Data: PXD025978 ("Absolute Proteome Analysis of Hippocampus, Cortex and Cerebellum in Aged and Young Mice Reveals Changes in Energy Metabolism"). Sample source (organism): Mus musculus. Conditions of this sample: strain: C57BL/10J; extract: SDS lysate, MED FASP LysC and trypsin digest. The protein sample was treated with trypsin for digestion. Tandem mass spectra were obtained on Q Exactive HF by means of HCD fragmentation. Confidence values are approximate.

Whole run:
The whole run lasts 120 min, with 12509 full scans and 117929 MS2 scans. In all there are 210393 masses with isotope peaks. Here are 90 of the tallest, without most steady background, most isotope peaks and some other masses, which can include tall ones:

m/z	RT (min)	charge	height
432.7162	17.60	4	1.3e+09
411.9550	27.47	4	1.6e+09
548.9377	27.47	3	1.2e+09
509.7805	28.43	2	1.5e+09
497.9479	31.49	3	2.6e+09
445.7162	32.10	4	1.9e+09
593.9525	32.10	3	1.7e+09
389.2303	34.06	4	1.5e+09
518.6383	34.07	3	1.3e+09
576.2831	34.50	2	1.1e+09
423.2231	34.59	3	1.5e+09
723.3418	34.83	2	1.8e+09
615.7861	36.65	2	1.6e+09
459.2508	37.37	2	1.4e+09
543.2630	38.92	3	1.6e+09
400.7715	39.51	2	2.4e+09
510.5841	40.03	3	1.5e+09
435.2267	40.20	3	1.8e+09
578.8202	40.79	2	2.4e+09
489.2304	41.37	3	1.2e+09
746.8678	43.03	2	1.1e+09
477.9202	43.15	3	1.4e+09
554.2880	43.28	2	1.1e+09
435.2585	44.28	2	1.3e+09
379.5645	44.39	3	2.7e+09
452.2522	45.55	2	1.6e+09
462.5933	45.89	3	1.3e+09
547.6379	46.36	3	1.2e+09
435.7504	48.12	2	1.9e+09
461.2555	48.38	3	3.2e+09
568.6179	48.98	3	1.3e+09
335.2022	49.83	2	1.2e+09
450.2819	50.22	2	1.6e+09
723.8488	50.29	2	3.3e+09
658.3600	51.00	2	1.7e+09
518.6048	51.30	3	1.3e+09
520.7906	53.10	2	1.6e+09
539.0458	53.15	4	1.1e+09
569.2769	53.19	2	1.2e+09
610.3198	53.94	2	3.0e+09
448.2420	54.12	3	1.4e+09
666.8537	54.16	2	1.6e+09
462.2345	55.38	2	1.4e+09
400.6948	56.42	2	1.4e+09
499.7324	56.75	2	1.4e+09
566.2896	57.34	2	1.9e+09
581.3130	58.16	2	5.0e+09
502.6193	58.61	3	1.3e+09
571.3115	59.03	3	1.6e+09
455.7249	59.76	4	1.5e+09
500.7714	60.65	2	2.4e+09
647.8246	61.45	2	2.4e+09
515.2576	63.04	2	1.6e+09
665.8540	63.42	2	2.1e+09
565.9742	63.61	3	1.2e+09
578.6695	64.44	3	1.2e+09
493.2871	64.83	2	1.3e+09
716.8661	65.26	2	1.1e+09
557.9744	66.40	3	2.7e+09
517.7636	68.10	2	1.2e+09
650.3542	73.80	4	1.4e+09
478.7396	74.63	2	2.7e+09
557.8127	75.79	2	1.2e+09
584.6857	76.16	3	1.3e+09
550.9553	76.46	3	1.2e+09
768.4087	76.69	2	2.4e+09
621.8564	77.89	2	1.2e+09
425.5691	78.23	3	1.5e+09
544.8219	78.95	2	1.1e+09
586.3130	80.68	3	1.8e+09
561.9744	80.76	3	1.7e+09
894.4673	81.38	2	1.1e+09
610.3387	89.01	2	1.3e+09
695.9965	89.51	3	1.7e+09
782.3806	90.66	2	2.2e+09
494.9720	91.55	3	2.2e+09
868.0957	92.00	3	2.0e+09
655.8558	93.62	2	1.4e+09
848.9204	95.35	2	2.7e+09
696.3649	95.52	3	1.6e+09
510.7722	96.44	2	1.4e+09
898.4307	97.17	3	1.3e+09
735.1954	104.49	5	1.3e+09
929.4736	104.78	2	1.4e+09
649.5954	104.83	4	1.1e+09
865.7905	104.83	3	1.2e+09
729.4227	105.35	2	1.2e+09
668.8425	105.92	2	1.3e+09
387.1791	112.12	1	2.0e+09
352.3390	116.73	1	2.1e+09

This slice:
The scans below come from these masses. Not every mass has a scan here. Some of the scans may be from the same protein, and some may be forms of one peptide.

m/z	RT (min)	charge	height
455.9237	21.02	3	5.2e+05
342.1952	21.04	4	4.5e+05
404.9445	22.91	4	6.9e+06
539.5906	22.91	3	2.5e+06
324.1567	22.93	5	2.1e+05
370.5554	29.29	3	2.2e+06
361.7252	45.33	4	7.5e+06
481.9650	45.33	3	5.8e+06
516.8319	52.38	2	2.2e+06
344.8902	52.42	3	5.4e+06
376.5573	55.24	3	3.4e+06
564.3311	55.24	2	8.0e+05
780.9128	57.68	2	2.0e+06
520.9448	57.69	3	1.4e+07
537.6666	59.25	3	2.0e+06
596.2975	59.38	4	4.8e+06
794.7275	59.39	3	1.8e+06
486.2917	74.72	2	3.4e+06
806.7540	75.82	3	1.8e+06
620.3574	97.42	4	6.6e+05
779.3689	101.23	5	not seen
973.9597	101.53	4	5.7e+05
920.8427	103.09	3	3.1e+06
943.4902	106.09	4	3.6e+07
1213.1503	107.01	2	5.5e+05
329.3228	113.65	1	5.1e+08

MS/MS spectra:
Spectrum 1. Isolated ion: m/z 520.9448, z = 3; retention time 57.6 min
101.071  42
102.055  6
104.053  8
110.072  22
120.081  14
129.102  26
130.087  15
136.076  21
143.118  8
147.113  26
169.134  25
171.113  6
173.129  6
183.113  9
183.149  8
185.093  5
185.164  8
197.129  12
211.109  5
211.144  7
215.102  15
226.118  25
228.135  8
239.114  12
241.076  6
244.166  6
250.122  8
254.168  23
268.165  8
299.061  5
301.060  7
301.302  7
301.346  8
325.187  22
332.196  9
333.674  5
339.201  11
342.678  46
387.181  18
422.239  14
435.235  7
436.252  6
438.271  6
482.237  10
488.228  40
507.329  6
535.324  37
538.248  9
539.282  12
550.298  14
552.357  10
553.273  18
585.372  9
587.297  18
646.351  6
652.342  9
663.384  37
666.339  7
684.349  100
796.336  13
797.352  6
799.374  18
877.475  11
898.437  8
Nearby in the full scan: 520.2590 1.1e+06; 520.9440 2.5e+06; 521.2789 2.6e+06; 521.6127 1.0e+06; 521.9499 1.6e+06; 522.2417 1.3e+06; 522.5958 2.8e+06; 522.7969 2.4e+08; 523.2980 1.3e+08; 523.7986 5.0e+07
Annotated peaks:
- Imm-Q, 101.071
- Imm-H, 110.072
- y1-H2O, 129.102
- y1-NH3, 130.087
- y1, 147.113
- int PV-CO, 169.134
- a2, 183.149
- int PV, 197.129
- b2, 211.144
- int VD, 215.102
- int PQ, 226.118
- int VQ, 228.135
- int TH, 239.114
- int HC, 241.076
- y2, 250.122
- int QPV, 325.187
- y6-H2O²⁺, 333.674
- b3, 339.201
- y6²⁺, 342.678
- y3, 387.181
- int PQPV, 422.239
- int PVTH, 435.235
- b4, 436.252
- y4, 488.228
- a5, 507.329
- b5, 535.324
- int PVTHC, 538.248
- int PVQVD, 539.282
- int PQPVQ, 550.298
- y5, 587.297
- b6-NH3, 646.351
- b6, 663.384
- y6-H2O, 666.339
- y6, 684.349
- y7, 799.374
- b8, 877.475
- y8, 898.437
Putative peptide: LPQPVQVDPVTHCK (98%)

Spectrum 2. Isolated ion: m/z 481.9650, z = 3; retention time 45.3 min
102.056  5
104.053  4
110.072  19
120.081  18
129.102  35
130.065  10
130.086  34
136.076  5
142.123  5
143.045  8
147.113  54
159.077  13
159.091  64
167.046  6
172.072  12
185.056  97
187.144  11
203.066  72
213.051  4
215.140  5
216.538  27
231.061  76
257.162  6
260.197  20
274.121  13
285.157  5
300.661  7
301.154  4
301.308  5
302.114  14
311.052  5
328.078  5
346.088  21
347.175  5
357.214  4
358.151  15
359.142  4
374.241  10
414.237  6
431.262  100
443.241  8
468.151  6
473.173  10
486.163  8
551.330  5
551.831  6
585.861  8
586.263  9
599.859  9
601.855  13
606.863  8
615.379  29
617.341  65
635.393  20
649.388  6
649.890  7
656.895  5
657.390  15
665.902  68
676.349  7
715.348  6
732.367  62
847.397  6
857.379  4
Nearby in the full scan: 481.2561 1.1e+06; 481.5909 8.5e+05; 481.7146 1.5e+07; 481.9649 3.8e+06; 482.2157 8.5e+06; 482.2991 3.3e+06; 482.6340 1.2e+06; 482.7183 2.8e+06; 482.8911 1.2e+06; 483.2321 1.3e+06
Annotated peaks:
- Imm-F, 120.081
- y1-H2O, 129.102
- y1-NH3, 130.086
- y1, 147.113
- a2, 187.144
- b2, 215.140
- b10²⁺, 599.859
- y10-NH3²⁺, 606.863
- y10²⁺, 615.379
- b11²⁺, 649.388
- b11²⁺ iso1, 649.890
- y11-H2O²⁺, 656.895
- y11-NH3²⁺, 657.390
- y11²⁺, 665.902
Putative peptide: ITFIRNSRPLVK (90%)
Apparently also in the isolation window: DDDWGNIK/2 at m/z 481.72, with b2 231.061, y2 260.197, b3 346.088, y3 374.241, y4 431.262, y5 617.341, y6 732.367, y7 847.397

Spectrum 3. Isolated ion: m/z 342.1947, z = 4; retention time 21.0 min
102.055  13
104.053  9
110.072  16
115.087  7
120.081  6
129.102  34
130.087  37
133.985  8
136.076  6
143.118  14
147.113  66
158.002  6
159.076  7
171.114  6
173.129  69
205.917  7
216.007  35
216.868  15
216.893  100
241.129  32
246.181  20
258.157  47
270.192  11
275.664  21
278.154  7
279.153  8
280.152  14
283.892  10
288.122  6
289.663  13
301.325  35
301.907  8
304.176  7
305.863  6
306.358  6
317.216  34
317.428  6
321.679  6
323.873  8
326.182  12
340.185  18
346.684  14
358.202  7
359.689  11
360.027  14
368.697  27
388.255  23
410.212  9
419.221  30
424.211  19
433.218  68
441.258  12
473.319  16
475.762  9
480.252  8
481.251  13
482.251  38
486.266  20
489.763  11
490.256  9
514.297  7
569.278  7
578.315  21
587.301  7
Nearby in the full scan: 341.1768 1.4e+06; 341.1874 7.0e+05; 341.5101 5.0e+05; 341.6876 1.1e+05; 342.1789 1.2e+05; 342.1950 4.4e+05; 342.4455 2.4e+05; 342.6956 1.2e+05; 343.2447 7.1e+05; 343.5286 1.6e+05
Annotated peaks:
- Imm-E, 102.055
- Imm-H, 110.072
- y1-H2O, 129.102
- y1-NH3, 130.087
- y1, 147.113
- y2, 246.181
- b5²⁺, 289.663
- y3, 317.216
- b6²⁺, 340.185
- b7-H2O²⁺, 359.689
- b7²⁺, 368.697
- y4, 388.255
- b8-H2O²⁺, 424.211
- b8²⁺, 433.218
- b4, 441.258
- b9-NH3²⁺, 481.251
- b9²⁺, 489.763
- b5, 578.315
Putative peptide: ARNVHTGELAAVK (99%)

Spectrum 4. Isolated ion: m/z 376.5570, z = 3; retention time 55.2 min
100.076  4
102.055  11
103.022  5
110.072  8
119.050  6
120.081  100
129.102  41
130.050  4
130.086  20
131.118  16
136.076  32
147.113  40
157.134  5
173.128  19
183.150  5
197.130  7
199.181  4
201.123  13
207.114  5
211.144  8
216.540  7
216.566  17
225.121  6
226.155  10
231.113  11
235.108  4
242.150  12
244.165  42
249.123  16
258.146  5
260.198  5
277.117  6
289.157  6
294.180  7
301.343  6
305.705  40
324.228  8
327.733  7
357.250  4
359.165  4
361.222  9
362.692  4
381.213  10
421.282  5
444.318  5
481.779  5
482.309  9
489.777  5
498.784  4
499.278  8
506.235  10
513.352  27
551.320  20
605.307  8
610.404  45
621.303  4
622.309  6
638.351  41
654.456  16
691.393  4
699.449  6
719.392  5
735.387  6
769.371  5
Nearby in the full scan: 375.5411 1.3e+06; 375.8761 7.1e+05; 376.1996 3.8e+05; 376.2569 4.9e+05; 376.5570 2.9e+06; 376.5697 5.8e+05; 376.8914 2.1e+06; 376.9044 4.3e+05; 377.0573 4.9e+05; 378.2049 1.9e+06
Annotated peaks:
- Imm-E, 102.055
- Imm-F, 120.081
- y1-H2O, 129.102
- y1-NH3, 130.086
- y1, 147.113
- b2-NH3, 225.121
- b2, 242.150
- y5²⁺, 305.705
- a3, 361.222
- y8-H2O²⁺, 498.784
- y8-NH3²⁺, 499.278
- y4, 513.352
- y5, 610.404
Putative peptide: LQFEPPLRK (99%)

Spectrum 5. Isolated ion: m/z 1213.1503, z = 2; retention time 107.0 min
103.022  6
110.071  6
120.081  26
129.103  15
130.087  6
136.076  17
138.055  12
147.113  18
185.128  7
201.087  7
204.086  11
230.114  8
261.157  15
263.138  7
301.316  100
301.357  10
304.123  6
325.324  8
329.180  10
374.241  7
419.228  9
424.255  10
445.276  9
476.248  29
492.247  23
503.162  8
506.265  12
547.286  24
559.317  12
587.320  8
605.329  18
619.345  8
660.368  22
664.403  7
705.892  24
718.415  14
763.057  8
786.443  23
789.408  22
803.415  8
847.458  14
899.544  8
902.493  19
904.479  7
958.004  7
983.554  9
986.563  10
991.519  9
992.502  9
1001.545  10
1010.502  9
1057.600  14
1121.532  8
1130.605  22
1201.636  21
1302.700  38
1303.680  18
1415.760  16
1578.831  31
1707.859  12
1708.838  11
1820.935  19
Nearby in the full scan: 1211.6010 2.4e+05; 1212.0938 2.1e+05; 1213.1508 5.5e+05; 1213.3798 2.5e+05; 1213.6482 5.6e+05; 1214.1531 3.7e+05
Annotated peaks:
- y1-H2O, 129.103
- y1-NH3, 130.087
- Imm-Y, 136.076
- y1, 147.113
- int AI, 185.128
- int AE, 201.087
- int SAA, 230.114
- b2, 263.138
- y4, 419.228
- y5, 476.248
- b5, 492.247
- y6, 547.286
- b6-H2O, 587.320
- b6, 605.329
- y7, 660.368
- b7, 718.415
- y8, 789.408
- b8, 847.458
- y9, 902.493
- y10-H2O, 983.554
- b9-H2O, 992.502
- y10, 1001.545
- b9, 1010.502
- y11, 1130.605
- y12, 1201.636
- y13, 1302.700
- y14, 1415.760
- y15, 1578.831
- y16, 1707.859
- y17, 1820.935
Putative peptide: VYSAAILEYLTAEVLELAGNASK (99%)

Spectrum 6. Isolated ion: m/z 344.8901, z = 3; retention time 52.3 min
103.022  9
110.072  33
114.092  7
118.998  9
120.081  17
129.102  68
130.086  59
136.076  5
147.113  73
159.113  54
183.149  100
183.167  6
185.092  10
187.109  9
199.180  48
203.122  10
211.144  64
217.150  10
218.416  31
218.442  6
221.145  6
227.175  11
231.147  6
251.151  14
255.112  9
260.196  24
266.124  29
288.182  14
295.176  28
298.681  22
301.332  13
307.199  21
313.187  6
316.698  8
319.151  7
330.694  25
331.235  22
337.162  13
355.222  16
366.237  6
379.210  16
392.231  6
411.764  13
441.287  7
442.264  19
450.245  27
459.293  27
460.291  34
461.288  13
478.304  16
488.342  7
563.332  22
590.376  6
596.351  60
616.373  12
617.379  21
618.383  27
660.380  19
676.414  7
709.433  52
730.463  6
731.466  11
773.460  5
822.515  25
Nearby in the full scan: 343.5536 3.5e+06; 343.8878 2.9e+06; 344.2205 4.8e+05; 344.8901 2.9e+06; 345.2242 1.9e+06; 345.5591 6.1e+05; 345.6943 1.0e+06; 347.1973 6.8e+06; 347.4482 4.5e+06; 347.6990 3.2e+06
Annotated peaks:
- Imm-H, 110.072
- y1-H2O, 129.102
- y1-NH3, 130.086
- y1, 147.113
- a2, 183.149
- int LI-CO, 199.180
- b2, 211.144
- int LI, 227.175
- int IH, 251.151
- y2, 260.196
- int HQ, 266.124
- y5²⁺, 298.681
- int QAL, 313.187
- y3, 331.235
- int HQA, 337.162
- y6²⁺, 355.222
- int IHQ, 379.210
- y7²⁺, 411.764
- y4-NH3, 442.264
- int IHQA, 450.245
- y4, 459.293
- y8²⁺, 460.291
- int PLIH, 461.288
- y5, 596.351
- int PLIHQA, 660.380
- y6, 709.433
- b7, 773.460
- y7, 822.515
Putative peptide: IPLIHQALK (99%)

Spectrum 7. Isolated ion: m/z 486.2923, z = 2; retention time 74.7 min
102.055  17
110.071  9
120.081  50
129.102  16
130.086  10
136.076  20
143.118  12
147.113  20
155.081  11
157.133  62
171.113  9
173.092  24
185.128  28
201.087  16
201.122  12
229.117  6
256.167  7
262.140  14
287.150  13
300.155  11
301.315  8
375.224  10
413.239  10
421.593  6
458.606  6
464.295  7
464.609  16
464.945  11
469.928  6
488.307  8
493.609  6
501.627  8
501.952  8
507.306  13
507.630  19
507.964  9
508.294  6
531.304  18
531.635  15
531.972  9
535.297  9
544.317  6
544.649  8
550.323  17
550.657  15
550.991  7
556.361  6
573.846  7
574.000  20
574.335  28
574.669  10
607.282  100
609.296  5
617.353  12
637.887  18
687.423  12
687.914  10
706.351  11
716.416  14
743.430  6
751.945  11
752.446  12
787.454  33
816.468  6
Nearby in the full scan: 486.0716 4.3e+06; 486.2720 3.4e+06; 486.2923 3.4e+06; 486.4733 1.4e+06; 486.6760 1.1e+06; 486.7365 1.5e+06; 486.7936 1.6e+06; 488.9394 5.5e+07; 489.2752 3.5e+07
Annotated peaks:
- Imm-E, 102.055
- y1-H2O, 129.102
- y1-NH3, 130.086
- y1, 147.113
- a2, 157.133
- b2, 185.128
- b3, 256.167
- y2, 262.140
- int AVE, 300.155
- y3, 375.224
- int LAVE, 413.239
- y4, 488.307
- y5, 617.353
- y6, 716.416
- y7, 787.454
Putative peptide: ALAVELLDK (99%)

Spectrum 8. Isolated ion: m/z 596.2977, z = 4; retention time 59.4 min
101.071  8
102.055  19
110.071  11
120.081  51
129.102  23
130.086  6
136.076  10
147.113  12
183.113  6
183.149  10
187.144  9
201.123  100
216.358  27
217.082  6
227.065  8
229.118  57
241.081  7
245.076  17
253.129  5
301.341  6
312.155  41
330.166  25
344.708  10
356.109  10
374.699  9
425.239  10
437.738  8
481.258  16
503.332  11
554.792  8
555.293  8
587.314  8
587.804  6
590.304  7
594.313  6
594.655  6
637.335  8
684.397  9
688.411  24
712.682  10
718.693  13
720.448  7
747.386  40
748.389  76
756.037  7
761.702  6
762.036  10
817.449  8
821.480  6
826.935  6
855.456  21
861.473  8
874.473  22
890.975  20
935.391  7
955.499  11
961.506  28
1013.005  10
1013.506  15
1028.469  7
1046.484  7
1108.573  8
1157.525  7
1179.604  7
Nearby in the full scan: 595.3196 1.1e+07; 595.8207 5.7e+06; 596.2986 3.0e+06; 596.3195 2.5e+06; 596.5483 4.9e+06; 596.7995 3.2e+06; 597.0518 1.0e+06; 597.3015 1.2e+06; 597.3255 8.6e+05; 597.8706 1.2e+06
Annotated peaks:
- Imm-Q, 101.071
- Imm-E, 102.055
- Imm-F, 120.081
- y1-H2O, 129.102
- y1-NH3, 130.086
- y1, 147.113
- a2, 201.123
- int ED-CO, 217.082
- int ED-H2O, 227.065
- b2, 229.118
- int ED, 245.076
- a3, 330.166
- y6²⁺, 344.708
- y8²⁺, 437.738
- y9²⁺, 481.258
- y4, 503.332
- y10²⁺, 554.792
- y10²⁺ iso1, 555.293
- y11²⁺, 590.304
- y17³⁺, 594.313
- y18³⁺, 637.335
- y6, 688.411
- y20³⁺, 718.693
- y21³⁺, 761.702
- y21³⁺ iso1, 762.036
- y7, 817.449
- y15²⁺, 826.935
- y16²⁺, 855.456
- y8, 874.473
- y17²⁺, 890.975
- y18²⁺, 955.499
- y9, 961.506
- y19²⁺, 1013.005
- y19²⁺ iso1, 1013.506
- y10, 1108.573
- y11, 1179.604
Putative peptide: VEEDEAGGRFIAFSGEGQSLRK (99%)

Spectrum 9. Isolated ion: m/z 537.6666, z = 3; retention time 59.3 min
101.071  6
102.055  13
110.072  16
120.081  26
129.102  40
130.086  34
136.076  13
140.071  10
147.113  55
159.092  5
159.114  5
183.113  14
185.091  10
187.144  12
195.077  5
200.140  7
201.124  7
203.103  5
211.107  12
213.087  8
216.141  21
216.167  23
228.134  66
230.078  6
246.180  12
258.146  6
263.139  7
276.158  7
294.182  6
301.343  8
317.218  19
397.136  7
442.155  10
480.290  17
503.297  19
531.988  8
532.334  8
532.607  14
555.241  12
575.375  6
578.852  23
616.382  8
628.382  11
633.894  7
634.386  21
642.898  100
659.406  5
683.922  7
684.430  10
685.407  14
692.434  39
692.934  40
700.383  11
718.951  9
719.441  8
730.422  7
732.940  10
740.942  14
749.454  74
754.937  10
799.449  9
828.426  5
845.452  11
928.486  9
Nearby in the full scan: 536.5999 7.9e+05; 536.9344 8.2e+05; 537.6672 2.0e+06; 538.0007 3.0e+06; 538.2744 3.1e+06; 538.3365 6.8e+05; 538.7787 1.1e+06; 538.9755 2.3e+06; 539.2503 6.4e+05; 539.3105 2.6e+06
Annotated peaks:
- Imm-Q, 101.071
- Imm-F, 120.081
- y1-H2O, 129.102
- y1-NH3, 130.086
- y1, 147.113
- a2, 200.140
- b2-NH3, 211.107
- b2, 228.134
- y2, 294.182
- precursor-NH3³⁺, 531.988
- y10-NH3²⁺, 634.386
- y10²⁺, 642.898
- b11²⁺, 659.406
- y11-NH3²⁺, 683.922
- y11-NH3²⁺ iso1, 684.430
- y11²⁺, 692.434
- y11²⁺ iso1, 692.934
- b12²⁺, 732.940
- y12-NH3²⁺, 740.942
- y12²⁺, 749.454
Putative peptide: LNVPVRQQRLLFK (90%)
Apparently also in the isolation window: ETDNLWAVK/2 at m/z 538.27, with y2 246.180, y3 317.218, y4 503.297, y5 616.382, y6 730.422, y7 845.452

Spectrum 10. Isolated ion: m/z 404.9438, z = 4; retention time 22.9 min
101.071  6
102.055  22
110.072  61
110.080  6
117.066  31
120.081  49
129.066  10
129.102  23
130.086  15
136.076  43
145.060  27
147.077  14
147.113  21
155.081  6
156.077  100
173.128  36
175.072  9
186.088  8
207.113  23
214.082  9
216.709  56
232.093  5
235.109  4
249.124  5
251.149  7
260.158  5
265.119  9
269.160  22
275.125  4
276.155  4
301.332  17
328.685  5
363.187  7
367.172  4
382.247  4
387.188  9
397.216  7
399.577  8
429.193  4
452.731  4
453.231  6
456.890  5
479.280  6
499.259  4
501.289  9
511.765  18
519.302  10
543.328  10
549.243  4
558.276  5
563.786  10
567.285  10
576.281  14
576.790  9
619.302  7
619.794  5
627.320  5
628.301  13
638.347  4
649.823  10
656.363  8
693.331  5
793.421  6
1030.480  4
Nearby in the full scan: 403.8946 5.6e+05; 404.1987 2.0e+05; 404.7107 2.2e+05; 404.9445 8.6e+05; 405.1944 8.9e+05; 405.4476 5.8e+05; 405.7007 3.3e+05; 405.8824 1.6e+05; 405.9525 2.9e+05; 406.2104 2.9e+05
Annotated peaks:
- Imm-Q, 101.071
- Imm-E, 102.055
- Imm-H, 110.072
- a2, 117.066
- Imm-F, 120.081
- b2, 145.060
- int SS-CO, 147.077
- y1, 156.077
- int SS, 175.072
- int SF-CO, 207.113
- b3-H2O, 214.082
- b3, 232.093
- int SF, 235.109
- y2-H2O, 251.149
- y4²⁺, 260.158
- y2, 269.160
- int HH, 275.125
- y5²⁺, 328.685
- int TQH, 367.172
- y3, 382.247
- y6²⁺, 397.216
- y7-NH3²⁺, 452.731
- y4-H2O, 501.289
- y8²⁺, 511.765
- y4, 519.302
- y9-H2O²⁺, 567.285
- y9²⁺, 576.281
- y10²⁺, 649.823
- y5, 656.363
- y11²⁺, 693.331
- y6, 793.421
Putative peptide: SGSSFETQHHHLLH (99%)

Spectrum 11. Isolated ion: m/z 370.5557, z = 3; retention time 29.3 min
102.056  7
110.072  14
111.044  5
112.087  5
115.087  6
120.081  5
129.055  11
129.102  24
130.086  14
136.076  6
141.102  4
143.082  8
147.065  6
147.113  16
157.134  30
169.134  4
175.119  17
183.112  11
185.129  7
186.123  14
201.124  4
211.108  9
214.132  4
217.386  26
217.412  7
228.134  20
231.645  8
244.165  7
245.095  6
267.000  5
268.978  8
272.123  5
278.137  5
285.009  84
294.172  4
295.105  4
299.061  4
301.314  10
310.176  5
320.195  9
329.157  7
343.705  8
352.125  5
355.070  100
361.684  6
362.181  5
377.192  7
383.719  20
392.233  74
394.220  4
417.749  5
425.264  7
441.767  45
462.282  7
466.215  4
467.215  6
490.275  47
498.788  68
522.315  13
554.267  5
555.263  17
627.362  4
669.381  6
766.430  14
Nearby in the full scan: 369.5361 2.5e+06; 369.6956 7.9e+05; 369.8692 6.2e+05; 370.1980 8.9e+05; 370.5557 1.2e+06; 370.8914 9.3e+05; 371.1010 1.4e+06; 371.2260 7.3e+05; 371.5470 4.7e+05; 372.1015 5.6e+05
Against scan 9, this peptide measures about 501.33 Da lighter. Recurring here: scan 9's b2. Shifted by that mass, divided by the ion's charge: scan 9's y10²⁺ to 392.233 (y6²⁺ here), y11²⁺ to 441.767 (y7²⁺ here), y12²⁺ to 498.788 (y8²⁺ here).
Annotated peaks:
- Imm-R-NH3, 112.087
- y1, 175.119
- b2-NH3, 211.108
- b2, 228.134
- y4²⁺, 294.172
- b3-NH3, 310.176
- y5²⁺, 343.705
- y6-NH3²⁺, 383.719
- y6²⁺, 392.233
- y7²⁺, 441.767
- y8-NH3²⁺, 490.275
- y8²⁺, 498.788
- y5-NH3, 669.381
- y6-NH3, 766.430
Putative peptide: LNVPVRQQR (99%)

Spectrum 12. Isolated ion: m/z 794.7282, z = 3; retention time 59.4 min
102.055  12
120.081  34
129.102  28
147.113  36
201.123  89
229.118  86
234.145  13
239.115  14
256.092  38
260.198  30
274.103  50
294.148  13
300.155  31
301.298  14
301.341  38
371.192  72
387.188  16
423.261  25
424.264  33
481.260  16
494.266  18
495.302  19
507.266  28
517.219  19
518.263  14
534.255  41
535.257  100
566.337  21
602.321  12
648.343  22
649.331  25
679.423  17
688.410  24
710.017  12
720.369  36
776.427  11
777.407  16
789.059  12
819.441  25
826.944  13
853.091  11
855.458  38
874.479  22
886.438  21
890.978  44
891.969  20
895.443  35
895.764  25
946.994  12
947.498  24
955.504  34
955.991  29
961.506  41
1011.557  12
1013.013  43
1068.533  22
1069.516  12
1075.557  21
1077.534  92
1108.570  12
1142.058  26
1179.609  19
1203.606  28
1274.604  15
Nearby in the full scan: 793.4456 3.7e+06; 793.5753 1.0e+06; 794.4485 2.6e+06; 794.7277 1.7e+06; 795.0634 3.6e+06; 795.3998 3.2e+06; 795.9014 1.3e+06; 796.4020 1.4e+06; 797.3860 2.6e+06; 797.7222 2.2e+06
The same neutral mass as scan 8, in a different charge state and at about the same time. Recurring here: that scan's y9²⁺, y10, y11, y15²⁺, y16²⁺, y17²⁺, y18²⁺ and y19²⁺.
Annotated peaks:
- Imm-E, 102.055
- Imm-F, 120.081
- y1-H2O, 129.102
- y1, 147.113
- a2, 201.123
- b2, 229.118
- y9²⁺, 481.260
- y6, 688.410
- precursor-NH3³⁺, 789.059
- y15²⁺, 826.944
- y16²⁺, 855.458
- y8, 874.479
- y17²⁺, 890.978
- y18-NH3²⁺, 946.994
- y18²⁺, 955.504
- y9, 961.506
- y19²⁺, 1013.013
- y20-H2O²⁺, 1068.533
- y20²⁺, 1077.534
- y10, 1108.570
- y21²⁺, 1142.058
- y11, 1179.609
- b12, 1274.604
Putative peptide: VEEDEAGGRFIAFSGEGQSLRK (99%)
Apparently also in the isolation window: DSAIQQQVANLQM[Oxidation]K/2 at m/z 795.40, with b3 274.103, y2 294.148, b4 387.188, y5 649.331, y6 720.369, y7 819.441, y8 947.498, y9 1075.557

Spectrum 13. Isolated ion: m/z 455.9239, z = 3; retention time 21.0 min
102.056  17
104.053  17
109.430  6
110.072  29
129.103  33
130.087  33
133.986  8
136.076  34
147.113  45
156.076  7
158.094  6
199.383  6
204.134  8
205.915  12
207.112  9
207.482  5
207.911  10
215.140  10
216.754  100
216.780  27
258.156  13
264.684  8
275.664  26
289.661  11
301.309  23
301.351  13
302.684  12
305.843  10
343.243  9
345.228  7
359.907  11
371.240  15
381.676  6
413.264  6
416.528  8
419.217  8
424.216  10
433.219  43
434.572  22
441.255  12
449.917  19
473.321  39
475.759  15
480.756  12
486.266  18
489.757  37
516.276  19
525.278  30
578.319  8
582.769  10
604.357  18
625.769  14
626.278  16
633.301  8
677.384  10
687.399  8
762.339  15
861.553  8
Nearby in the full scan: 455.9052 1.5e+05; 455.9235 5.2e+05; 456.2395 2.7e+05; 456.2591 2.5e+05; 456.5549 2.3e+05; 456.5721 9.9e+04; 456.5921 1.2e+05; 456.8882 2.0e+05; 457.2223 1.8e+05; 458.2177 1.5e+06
The same neutral mass as scan 3, in a different charge state and at about the same time. Shared peaks include that scan's b4, b5, b5²⁺, b8²⁺, b9²⁺ and y1.
Annotated peaks:
- Imm-E, 102.056
- Imm-H, 110.072
- y1-H2O, 129.103
- y1-NH3, 130.087
- y1, 147.113
- b5²⁺, 289.661
- a4, 413.264
- b8-H2O²⁺, 424.216
- b8²⁺, 433.219
- b4, 441.255
- precursor-H2O³⁺, 449.917
- b9-H2O²⁺, 480.756
- b9²⁺, 489.757
- b10-H2O²⁺, 516.276
- b10²⁺, 525.278
- b5, 578.319
- y7, 687.399
Putative peptide: ARNVHTGELAAVK (99%)

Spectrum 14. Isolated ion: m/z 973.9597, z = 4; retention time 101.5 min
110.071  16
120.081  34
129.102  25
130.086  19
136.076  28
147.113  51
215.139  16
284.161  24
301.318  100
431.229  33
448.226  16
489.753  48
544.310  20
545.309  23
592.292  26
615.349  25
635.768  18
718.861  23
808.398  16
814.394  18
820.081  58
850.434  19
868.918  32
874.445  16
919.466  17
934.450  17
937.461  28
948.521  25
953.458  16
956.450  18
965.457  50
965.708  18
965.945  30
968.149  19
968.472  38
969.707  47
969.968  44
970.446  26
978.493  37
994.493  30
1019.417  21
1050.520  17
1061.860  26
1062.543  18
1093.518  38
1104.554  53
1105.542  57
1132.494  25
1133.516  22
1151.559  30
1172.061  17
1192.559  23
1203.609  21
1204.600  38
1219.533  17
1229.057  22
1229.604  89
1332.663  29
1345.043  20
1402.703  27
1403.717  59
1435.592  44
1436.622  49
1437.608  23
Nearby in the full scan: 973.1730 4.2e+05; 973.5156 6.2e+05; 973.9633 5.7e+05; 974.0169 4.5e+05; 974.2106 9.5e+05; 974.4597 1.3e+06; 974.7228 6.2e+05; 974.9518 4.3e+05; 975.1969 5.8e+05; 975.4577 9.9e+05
Annotated peaks:
- Imm-H, 110.071
- Imm-F, 120.081
- y1-H2O, 129.102
- y1-NH3, 130.086
- y1, 147.113
- y10²⁺, 489.753
- y14²⁺, 718.861
- y22³⁺, 820.081
- y8, 850.434
- y16²⁺, 868.918
- y17²⁺, 937.461
- precursor-NH3⁴⁺, 969.707
- y10, 978.493
- b9, 1019.417
- y19²⁺, 1050.520
- y11, 1093.518
- b10, 1132.494
- b20²⁺, 1172.061
- b11, 1219.533
- b21²⁺, 1229.057
- y22²⁺, 1229.604
- b13, 1435.592
Putative peptide: ETEARDEMGLSSEPNFILHWNPFVDGANTGRSTSK (90%)

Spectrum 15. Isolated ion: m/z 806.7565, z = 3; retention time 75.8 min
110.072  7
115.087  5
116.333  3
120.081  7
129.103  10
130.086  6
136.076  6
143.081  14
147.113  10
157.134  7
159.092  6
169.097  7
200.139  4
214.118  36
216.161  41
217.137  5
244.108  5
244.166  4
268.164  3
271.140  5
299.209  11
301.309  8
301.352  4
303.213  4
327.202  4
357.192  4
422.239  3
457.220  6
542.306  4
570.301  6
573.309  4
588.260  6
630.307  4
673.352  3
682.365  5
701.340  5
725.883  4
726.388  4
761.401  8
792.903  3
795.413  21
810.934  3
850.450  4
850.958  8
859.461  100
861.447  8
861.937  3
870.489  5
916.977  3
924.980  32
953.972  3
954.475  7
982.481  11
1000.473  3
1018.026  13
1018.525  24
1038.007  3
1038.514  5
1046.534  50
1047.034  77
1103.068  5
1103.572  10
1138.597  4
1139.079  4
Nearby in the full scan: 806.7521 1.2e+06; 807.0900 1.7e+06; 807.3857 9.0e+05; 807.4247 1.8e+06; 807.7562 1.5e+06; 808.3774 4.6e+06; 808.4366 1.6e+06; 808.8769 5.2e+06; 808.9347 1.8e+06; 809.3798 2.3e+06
Annotated peaks:
- a2, 115.087
- y1-H2O, 129.103
- y1-NH3, 130.086
- b2, 143.081
- y1, 147.113
- Imm-W, 159.092
- int PA, 169.097
- b3, 214.118
- int GW, 244.108
- int PVA, 268.164
- a4, 299.209
- y2, 303.213
- b4, 327.202
- int IGW, 357.192
- y4-H2O, 542.306
- b6, 570.301
- a7, 673.352
- y12²⁺, 682.365
- b7, 701.340
- y13²⁺, 725.883
- y13²⁺ iso1, 726.388
- y14²⁺, 761.401
- y15²⁺, 810.934
- y16-H2O²⁺, 850.450
- y16-H2O²⁺ iso1, 850.958
- y16²⁺, 859.461
- y17²⁺, 924.980
- y18²⁺, 1018.026
- y18²⁺ iso1, 1018.525
- y19-NH3²⁺, 1038.007
- y19-NH3²⁺ iso1, 1038.514
- y19²⁺, 1046.534
- y19²⁺ iso1, 1047.034
- y20²⁺, 1103.068
- y20²⁺ iso1, 1103.572
- y21²⁺, 1138.597
Putative peptide: AAAIGWMPVASGPMPAPPRQERK (99%)

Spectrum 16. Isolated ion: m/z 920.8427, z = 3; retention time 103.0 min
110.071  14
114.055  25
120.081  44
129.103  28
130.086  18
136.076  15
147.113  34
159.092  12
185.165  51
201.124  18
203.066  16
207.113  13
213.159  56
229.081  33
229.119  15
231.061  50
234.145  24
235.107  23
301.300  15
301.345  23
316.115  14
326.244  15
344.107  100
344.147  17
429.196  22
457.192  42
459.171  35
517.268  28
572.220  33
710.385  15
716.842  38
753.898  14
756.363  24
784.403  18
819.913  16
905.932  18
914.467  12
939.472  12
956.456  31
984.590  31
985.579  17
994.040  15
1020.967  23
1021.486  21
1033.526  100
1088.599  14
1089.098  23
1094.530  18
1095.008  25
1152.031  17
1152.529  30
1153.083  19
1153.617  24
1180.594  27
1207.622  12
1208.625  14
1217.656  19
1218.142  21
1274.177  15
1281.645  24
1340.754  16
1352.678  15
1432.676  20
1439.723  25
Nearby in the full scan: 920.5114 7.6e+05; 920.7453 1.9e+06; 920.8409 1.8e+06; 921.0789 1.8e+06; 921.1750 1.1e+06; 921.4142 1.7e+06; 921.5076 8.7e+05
Annotated peaks:
- Imm-H, 110.071
- y1-H2O, 129.103
- y1-NH3, 130.086
- y1, 147.113
- Imm-W, 159.092
- a2, 185.165
- b2, 213.159
- y2, 234.145
- int EEG, 316.115
- b3, 326.244
- int LEEG, 429.196
- b13²⁺, 710.385
- b14²⁺, 753.898
- y8, 984.590
- y20²⁺, 1088.599
- y20²⁺ iso1, 1089.098
- y22-H2O²⁺, 1208.625
- y23²⁺, 1274.177
- y12, 1340.754
Putative peptide: VLLEEGSAHRLVDSPATPIWQLISK with an M+1 precursor (90%)

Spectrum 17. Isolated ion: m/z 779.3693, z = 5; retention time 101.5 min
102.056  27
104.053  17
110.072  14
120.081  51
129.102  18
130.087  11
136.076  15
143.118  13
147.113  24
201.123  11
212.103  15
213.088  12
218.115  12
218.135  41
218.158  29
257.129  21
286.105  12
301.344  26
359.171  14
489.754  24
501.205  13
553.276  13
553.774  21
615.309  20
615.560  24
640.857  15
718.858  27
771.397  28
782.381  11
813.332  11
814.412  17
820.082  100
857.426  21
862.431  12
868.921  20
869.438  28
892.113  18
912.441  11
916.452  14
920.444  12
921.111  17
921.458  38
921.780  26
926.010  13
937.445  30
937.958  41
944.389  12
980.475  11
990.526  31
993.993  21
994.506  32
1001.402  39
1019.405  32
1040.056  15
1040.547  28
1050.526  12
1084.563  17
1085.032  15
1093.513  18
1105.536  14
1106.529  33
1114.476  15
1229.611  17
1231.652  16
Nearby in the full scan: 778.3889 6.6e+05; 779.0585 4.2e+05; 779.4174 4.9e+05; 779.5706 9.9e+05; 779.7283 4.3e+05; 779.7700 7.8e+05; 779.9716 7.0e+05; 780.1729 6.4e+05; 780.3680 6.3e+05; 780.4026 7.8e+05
Same neutral mass as scan 14, in a different charge state and at about the same time. Recurring here: that scan's y10²⁺, y11, y14²⁺, y16²⁺, y17²⁺, y19²⁺, y22²⁺ and y22³⁺.
Annotated peaks:
- a1, 102.056
- Imm-M, 104.053
- Imm-H, 110.072
- Imm-F, 120.081
- y1-H2O, 129.102
- y1-NH3, 130.087
- y1, 147.113
- int LS, 201.123
- int PN, 212.103
- b2-H2O, 213.088
- int PNF, 359.171
- y10²⁺, 489.754
- b9-H2O²⁺, 501.205
- y14²⁺, 718.858
- b7-H2O, 813.332
- y22³⁺, 820.082
- y16²⁺, 868.921
- y24³⁺, 892.113
- y25³⁺, 921.111
- y9, 921.458
- y17²⁺, 937.445
- b8-H2O, 944.389
- y18²⁺, 993.993
- b9-H2O, 1001.402
- b9, 1019.405
- y19²⁺, 1050.526
- y11, 1093.513
- b10-H2O, 1114.476
- y22²⁺, 1229.611
Putative peptide: ETEARDEMGLSSEPNFILHWNPFVDGANTGRSTSK (90%)

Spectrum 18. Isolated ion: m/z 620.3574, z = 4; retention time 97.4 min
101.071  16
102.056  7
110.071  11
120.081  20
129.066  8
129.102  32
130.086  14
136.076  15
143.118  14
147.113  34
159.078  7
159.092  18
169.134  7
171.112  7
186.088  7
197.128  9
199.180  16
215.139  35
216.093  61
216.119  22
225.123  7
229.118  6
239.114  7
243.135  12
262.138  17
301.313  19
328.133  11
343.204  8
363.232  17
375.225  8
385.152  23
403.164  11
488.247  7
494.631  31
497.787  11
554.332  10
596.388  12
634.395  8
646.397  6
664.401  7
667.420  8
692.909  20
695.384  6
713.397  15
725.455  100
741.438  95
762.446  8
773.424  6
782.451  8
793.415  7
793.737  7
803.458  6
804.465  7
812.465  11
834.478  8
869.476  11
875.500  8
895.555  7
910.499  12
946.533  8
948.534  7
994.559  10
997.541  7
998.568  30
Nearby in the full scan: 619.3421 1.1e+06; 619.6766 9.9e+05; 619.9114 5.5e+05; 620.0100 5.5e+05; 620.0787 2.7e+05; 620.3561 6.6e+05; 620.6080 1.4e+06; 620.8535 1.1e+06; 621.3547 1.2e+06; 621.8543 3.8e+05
Compared with scan 7, this peptide measures about 1506.83 Da heavier. The peaks in common include scan 7's y1, y2 and y3.
Annotated peaks:
- Imm-Q, 101.071
- Imm-E, 102.056
- Imm-H, 110.071
- Imm-F, 120.081
- y1-H2O, 129.102
- y1-NH3, 130.086
- y1, 147.113
- a2, 199.180
- y2, 262.138
- y3, 375.225
- y14³⁺, 494.631
- y12²⁺, 664.401
- y13²⁺, 692.909
- b6-H2O, 695.384
- b6, 713.397
- y14²⁺, 741.438
- b7, 812.465
- b8, 869.476
- y18-NH3²⁺, 948.534
- b9, 997.541
- y19-H2O²⁺, 998.568
Putative peptide: LLTHTFVGQPGLSRALAVELLDK (90%)

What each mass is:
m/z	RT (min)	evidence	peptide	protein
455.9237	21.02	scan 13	ARNVHTGELAAVK	Map4k5
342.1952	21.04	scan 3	ARNVHTGELAAVK	Map4k5
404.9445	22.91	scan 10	SGSSFETQHHHLLH	Kcnd2
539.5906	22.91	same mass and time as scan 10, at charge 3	SGSSFETQHHHLLH	Kcnd2
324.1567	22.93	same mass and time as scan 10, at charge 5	SGSSFETQHHHLLH	Kcnd2
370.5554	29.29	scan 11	LNVPVRQQR	Ubl4a
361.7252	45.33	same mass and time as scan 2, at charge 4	ITFIRNSRPLVK	Ufd1
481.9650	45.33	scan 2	ITFIRNSRPLVK	Ufd1
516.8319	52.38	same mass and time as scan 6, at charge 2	IPLIHQALK	Gba1
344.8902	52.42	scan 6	IPLIHQALK	Gba1
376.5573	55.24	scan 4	LQFEPPLRK	Map4k5
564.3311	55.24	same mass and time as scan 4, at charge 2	LQFEPPLRK	Map4k5
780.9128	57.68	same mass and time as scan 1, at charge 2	LPQPVQVDPVTHCK	Itgb1
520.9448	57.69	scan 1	LPQPVQVDPVTHCK	Itgb1
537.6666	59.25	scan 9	LNVPVRQQRLLFK	Ubl4a
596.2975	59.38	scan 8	VEEDEAGGRFIAFSGEGQSLRK	Ufd1
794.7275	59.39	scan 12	VEEDEAGGRFIAFSGEGQSLRK	Ufd1
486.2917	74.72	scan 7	ALAVELLDK	Map4k5
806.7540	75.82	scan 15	AAAIGWMPVASGPMPAPPRQERK	Kcnd2
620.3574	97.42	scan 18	LLTHTFVGQPGLSRALAVELLDK	Map4k5
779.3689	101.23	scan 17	ETEARDEMGLSSEPNFILHWNPFVDGANTGRSTSK	Map4k5
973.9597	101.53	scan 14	ETEARDEMGLSSEPNFILHWNPFVDGANTGRSTSK	Map4k5
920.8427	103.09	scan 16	VLLEEGSAHRLVDSPATPIWQLISK with an M+1 precursor	Ubl4a
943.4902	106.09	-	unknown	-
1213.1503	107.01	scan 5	VYSAAILEYLTAEVLELAGNASK	H2az1 (or a close relative)
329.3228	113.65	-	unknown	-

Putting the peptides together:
- Scans 2, 8 and 12: 2 peptides of Ubiquitin recognition factor in ER-associated degradation protein 1 (Ufd1, P70362). These scans cover residues 268-279 and 281-302 of its 307 residues.
- Scans 3, 4, 7, 13, 14, 17 and 18: 5 peptides of Mitogen-activated protein kinase kinase kinase kinase 5 (Map4k5, Q8BPM2). These scans cover residues 37-49, 271-293 and 342-385 of its 847 residues.
- Scans 9, 11 and 16: 3 peptides of Ubiquitin-like protein 4A (Ubl4a, P21126). These scans cover residues 34-46 and 77-101 of its 157 residues.
- Scans 10 and 15: 2 peptides of A-type voltage-gated potassium channel KCND2 (Kcnd2, Q9Z0V2). These scans cover residues 14-36 and 470-483 of its 630 residues.